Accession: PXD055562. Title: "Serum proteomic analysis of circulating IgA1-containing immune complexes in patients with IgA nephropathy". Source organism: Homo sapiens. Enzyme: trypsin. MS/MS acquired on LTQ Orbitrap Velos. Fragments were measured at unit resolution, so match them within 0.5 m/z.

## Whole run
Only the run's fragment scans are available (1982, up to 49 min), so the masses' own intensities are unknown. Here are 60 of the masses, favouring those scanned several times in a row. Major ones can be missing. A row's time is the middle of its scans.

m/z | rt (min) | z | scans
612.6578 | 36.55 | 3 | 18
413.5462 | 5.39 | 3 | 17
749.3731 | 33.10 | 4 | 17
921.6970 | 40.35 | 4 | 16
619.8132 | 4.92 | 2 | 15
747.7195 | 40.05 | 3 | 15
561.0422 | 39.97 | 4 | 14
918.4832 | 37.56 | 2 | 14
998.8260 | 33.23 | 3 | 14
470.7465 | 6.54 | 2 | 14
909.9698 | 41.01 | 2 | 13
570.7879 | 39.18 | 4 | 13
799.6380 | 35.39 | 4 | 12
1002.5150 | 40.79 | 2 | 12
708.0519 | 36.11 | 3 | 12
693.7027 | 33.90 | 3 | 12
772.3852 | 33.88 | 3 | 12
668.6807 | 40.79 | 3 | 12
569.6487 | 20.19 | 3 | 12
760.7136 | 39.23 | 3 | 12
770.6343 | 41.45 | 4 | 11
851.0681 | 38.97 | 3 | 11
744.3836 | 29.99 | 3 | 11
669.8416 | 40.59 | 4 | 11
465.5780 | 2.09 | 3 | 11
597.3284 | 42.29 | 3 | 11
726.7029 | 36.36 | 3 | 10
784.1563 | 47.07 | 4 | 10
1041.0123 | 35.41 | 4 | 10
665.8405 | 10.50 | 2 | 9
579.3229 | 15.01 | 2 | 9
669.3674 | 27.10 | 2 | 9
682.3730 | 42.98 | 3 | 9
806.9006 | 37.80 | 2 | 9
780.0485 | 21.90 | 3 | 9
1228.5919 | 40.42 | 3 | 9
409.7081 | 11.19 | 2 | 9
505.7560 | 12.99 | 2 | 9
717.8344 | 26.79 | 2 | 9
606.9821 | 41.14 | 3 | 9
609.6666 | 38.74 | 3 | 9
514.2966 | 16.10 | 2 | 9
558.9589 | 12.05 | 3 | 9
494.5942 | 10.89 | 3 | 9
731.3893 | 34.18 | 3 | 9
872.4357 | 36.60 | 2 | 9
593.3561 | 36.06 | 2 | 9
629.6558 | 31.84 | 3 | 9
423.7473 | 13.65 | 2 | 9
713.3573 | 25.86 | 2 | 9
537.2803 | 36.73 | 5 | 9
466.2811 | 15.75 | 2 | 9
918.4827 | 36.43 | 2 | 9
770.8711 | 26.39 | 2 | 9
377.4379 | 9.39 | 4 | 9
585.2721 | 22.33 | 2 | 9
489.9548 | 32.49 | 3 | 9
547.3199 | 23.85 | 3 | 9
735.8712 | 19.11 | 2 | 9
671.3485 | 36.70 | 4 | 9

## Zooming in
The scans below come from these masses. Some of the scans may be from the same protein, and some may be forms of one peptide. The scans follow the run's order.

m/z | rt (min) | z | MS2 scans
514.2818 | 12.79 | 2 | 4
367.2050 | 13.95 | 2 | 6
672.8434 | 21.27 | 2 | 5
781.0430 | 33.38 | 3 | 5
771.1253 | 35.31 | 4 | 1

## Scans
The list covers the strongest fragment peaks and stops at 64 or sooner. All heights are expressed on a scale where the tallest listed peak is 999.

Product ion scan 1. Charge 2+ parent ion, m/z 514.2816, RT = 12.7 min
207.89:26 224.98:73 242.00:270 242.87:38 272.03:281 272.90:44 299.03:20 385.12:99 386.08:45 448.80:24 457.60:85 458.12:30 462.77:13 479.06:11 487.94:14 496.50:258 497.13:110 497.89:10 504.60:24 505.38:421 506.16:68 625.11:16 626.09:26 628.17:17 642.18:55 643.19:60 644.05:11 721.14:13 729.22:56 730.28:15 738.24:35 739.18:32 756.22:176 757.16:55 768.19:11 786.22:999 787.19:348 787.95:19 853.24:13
Fragment ions:
* 272.03 = y2 +PR
* 729.22 = y6
* 786.22 = y7 +G
* 457.60 = y9++ +GA
* 242.00 = b3 +LGA
* 299.03 = b4 +G
* 497.13 = b6 +TP
* 756.22 = b8 +CR
* 224.98 = b3-NH3
* 738.24 = b8-H2O
* 385.12 = y7-H2O++ or y7-NH3++
* 505.38 = prec-H2O++
* 730.28 = y6 iso1
* 757.16 = b8 iso1
* 787.19 = y7 iso1
Likeliest peptide: LGAGTPCRPR - likely
Source protein: Small ribosomal subunit protein mS26 (MRPS26, Q9BYN8), if the peptide is right

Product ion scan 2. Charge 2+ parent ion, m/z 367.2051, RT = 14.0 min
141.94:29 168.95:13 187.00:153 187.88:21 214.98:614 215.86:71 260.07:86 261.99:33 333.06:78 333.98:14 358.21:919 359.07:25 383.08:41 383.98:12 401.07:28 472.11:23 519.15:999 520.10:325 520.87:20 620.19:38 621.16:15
Fragment ions: nothing assigned
Likeliest peptide: unknown

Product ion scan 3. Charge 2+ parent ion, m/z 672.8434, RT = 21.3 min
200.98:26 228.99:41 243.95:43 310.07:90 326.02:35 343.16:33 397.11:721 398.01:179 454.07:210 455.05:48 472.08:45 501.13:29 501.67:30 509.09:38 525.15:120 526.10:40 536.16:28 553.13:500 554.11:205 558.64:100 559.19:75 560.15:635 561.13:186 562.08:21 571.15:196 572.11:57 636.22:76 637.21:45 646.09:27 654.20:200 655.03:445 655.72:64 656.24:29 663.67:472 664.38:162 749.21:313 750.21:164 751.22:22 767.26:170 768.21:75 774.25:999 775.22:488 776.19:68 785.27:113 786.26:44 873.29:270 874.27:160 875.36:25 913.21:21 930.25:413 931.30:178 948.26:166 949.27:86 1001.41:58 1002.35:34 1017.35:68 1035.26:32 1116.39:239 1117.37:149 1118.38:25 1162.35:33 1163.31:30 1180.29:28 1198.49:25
Fragment ions:
* 310.07 = y2 +YK
* 397.11 = y3 +S
* 560.15 = y4 +Y
* 774.25 = y6 +TL
* 873.29 = y7 +V
* 1001.41 = y8 +Q
* 501.13 = y8++
* 1116.39 = y9 +D
* 558.64 = y9++
* 228.99 = b2 +EV
* 472.08 = b4 +DQ
* 571.15 = b5 +V
* 785.27 = b7 +TL
* 948.26 = b8 +Y
* 1035.26 = b9 +S
* 326.02 = b3-H2O
* 454.07 = b4-H2O
* 553.13 = b5-H2O
* 654.20 = b6-H2O
* 767.26 = b7-H2O
* 930.25 = b8-H2O
* 1017.35 = b9-H2O
* 200.98 = a2
* 663.67 = prec-H2O++
* 398.01 = y3 iso1
* 561.13 = y4 iso1
* 572.11 = b5 iso1
* 775.22 = y6 iso1
* 786.26 = b7 iso1
* 874.27 = y7 iso1
* 949.27 = b8 iso1
* 1002.35 = y8 iso1
* 1117.37 = y9 iso1
Likeliest peptide: EVDQVTLYSYK - near certain
Source protein: Inter-alpha-trypsin inhibitor heavy chain H2 (ITIH2, P19823)

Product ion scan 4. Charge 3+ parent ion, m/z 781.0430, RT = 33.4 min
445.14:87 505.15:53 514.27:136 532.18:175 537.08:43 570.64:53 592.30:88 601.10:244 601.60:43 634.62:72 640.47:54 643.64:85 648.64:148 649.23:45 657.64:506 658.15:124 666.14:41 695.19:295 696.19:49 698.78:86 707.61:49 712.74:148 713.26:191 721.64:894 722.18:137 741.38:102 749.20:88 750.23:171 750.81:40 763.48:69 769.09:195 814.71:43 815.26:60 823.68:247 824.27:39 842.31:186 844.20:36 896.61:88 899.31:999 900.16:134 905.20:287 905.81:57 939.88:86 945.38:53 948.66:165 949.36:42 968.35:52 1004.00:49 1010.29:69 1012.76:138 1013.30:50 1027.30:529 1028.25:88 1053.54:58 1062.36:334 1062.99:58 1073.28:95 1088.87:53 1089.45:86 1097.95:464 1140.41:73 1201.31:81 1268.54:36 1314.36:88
Fragment ions:
* 445.14 = y4
* 532.18 = y5 +S
* 695.19 = y6 +Y
* 842.31 = y7 +F
* 899.31 = y8 +G
* 1027.30 = y9 +Q
* 1140.41 = y10 +L
* 570.64 = y10++
* 1268.54 = y11 +Q
* 634.62 = y11++
* 698.78 = y12++ +Q
* 749.20 = y13++ +T
* 968.35 = y17++
* 658.15 = b5
* 844.20 = b7 +DA
* 945.38 = b8 +T
* 1073.28 = b9 +Q
* 537.08 = b9++
* 1201.31 = b10 +Q
* 601.10 = b10++
* 1314.36 = b11 +L
* 657.64 = b11++
* 721.64 = b12++ +Q
* 750.23 = b13++ +G
* 823.68 = b14++ +F
* 905.20 = b15++ +Y
* 948.66 = b16++ +S
* 1012.76 = b17++ +Q
* 1062.36 = b18++ +V
* 1097.95 = b19++ +A
* 1010.29 = y9-NH3
* 592.30 = b10-H2O++
* 648.64 = b11-H2O++
* 712.74 = b12-H2O++
* 741.38 = b13-H2O++
* 814.71 = b14-H2O++
* 939.88 = b16-H2O++
* 1088.87 = b19-H2O++
* 696.19 = y6 iso1
* 900.16 = y8 iso1
* 1028.25 = y9 iso1
Likeliest peptide: IYEDHDATQQLQGFYSQVAK - very likely

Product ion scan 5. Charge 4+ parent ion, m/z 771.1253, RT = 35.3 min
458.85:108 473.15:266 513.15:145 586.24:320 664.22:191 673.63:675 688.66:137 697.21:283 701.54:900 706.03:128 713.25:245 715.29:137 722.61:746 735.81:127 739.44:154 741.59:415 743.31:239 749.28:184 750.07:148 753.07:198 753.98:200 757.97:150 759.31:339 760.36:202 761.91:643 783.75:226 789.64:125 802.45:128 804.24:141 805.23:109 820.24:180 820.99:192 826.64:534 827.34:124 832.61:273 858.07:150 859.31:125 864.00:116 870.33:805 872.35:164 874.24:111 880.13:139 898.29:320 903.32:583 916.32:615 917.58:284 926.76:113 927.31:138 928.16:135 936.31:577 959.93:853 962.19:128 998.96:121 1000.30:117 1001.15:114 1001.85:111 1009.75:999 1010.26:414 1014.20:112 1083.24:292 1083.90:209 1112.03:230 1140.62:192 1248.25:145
Fragment ions:
* 473.15 = y5
* 586.24 = y6 +I
* 715.29 = y7 +E
* 802.45 = y8 +S
* 916.32 = y10 +GG
* 458.85 = y10++
* 739.44 = y14++
* 927.31 = y17++ +NNF
* 1000.30 = b9
* 1009.75 = b17++
* 673.63 = b17+++
* 722.61 = b18+++ +F
* 1112.03 = b19++ +G
* 741.59 = b19+++
* 1140.62 = b20++ +G
* 903.32 = b24+++
* 870.33 = y16++ or b23+++
* 1083.24 = b18++ or b10-H2O
Likeliest peptide: YPHTSVTDVTQNNFHNYFGGSEIVVAGK - near certain
Source protein: Inter-alpha-trypsin inhibitor heavy chain H2 (ITIH2, P19823)

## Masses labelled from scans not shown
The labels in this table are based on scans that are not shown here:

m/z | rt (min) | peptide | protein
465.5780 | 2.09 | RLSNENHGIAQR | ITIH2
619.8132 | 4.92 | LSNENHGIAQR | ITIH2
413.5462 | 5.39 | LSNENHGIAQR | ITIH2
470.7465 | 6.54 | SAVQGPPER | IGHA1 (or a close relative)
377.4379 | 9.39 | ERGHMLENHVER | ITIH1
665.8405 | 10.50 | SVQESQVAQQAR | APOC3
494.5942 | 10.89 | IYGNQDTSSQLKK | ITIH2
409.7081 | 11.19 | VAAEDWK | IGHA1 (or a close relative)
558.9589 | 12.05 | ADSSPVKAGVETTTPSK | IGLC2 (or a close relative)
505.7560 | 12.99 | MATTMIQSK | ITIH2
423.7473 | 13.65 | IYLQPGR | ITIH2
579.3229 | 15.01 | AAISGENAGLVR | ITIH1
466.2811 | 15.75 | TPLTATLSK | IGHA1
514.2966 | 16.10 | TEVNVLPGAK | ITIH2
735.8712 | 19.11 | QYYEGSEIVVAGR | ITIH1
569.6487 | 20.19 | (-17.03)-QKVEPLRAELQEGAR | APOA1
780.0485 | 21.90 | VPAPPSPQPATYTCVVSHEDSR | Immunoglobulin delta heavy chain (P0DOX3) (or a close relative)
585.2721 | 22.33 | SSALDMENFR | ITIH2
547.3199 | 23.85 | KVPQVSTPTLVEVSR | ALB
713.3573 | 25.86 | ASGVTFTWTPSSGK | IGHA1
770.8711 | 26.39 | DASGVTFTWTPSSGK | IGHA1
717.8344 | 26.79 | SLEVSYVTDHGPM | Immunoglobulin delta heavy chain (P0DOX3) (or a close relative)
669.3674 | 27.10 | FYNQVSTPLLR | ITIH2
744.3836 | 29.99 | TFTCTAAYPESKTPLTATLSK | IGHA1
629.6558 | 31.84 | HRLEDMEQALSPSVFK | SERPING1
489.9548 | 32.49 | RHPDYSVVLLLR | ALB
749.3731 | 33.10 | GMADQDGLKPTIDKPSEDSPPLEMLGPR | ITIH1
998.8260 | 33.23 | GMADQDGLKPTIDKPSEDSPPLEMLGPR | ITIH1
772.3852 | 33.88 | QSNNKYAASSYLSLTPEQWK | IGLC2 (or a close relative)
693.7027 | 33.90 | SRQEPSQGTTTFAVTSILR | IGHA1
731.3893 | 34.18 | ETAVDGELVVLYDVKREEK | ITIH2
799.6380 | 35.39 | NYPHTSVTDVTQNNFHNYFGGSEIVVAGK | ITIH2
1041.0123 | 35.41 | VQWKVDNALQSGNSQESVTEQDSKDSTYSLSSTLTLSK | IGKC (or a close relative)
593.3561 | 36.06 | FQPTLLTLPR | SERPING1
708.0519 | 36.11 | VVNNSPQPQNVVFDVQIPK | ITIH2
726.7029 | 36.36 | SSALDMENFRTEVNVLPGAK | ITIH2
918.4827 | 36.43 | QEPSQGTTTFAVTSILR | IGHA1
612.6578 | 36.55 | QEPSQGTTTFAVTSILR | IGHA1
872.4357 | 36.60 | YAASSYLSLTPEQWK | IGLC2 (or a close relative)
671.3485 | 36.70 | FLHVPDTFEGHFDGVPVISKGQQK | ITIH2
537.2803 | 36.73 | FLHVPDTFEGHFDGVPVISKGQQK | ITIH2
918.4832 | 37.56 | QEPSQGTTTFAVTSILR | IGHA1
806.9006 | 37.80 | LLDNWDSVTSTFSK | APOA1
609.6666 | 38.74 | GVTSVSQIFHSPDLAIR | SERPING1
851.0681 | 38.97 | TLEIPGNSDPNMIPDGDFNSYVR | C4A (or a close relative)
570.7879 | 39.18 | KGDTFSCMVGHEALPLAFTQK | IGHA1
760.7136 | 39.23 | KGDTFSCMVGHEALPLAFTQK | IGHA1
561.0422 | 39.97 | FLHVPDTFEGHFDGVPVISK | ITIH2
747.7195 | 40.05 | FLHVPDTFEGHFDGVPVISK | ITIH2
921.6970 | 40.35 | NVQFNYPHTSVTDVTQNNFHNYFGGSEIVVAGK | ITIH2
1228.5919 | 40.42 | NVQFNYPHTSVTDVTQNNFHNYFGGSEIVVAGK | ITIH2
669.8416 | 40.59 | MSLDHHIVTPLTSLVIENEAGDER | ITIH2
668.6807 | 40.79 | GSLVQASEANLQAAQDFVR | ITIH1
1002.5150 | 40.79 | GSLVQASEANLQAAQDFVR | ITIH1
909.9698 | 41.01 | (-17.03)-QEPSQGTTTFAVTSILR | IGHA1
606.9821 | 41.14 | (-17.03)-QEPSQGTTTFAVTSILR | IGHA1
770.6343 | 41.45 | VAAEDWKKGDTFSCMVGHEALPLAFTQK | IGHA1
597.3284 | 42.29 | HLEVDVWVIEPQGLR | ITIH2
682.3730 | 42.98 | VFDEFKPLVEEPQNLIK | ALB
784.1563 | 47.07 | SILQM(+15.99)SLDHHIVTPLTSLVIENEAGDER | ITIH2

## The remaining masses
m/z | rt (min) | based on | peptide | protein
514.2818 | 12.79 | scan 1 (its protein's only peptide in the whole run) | LGAGTPCRPR (uncertain) | MRPS26, if the peptide is right (rests on one peptide)
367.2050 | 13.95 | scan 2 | unlabelled | -
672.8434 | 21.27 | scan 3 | EVDQVTLYSYK | ITIH2
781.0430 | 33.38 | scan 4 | IYEDHDATQQLQGFYSQVAK | -
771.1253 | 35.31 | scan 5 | YPHTSVTDVTQNNFHNYFGGSEIVVAGK | ITIH2

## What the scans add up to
- Scans 3 and 5: 2 peptides of Inter-alpha-trypsin inhibitor heavy chain H2 (ITIH2, P19823). These scans cover residues 66-76 and 505-532 of its 946 residues.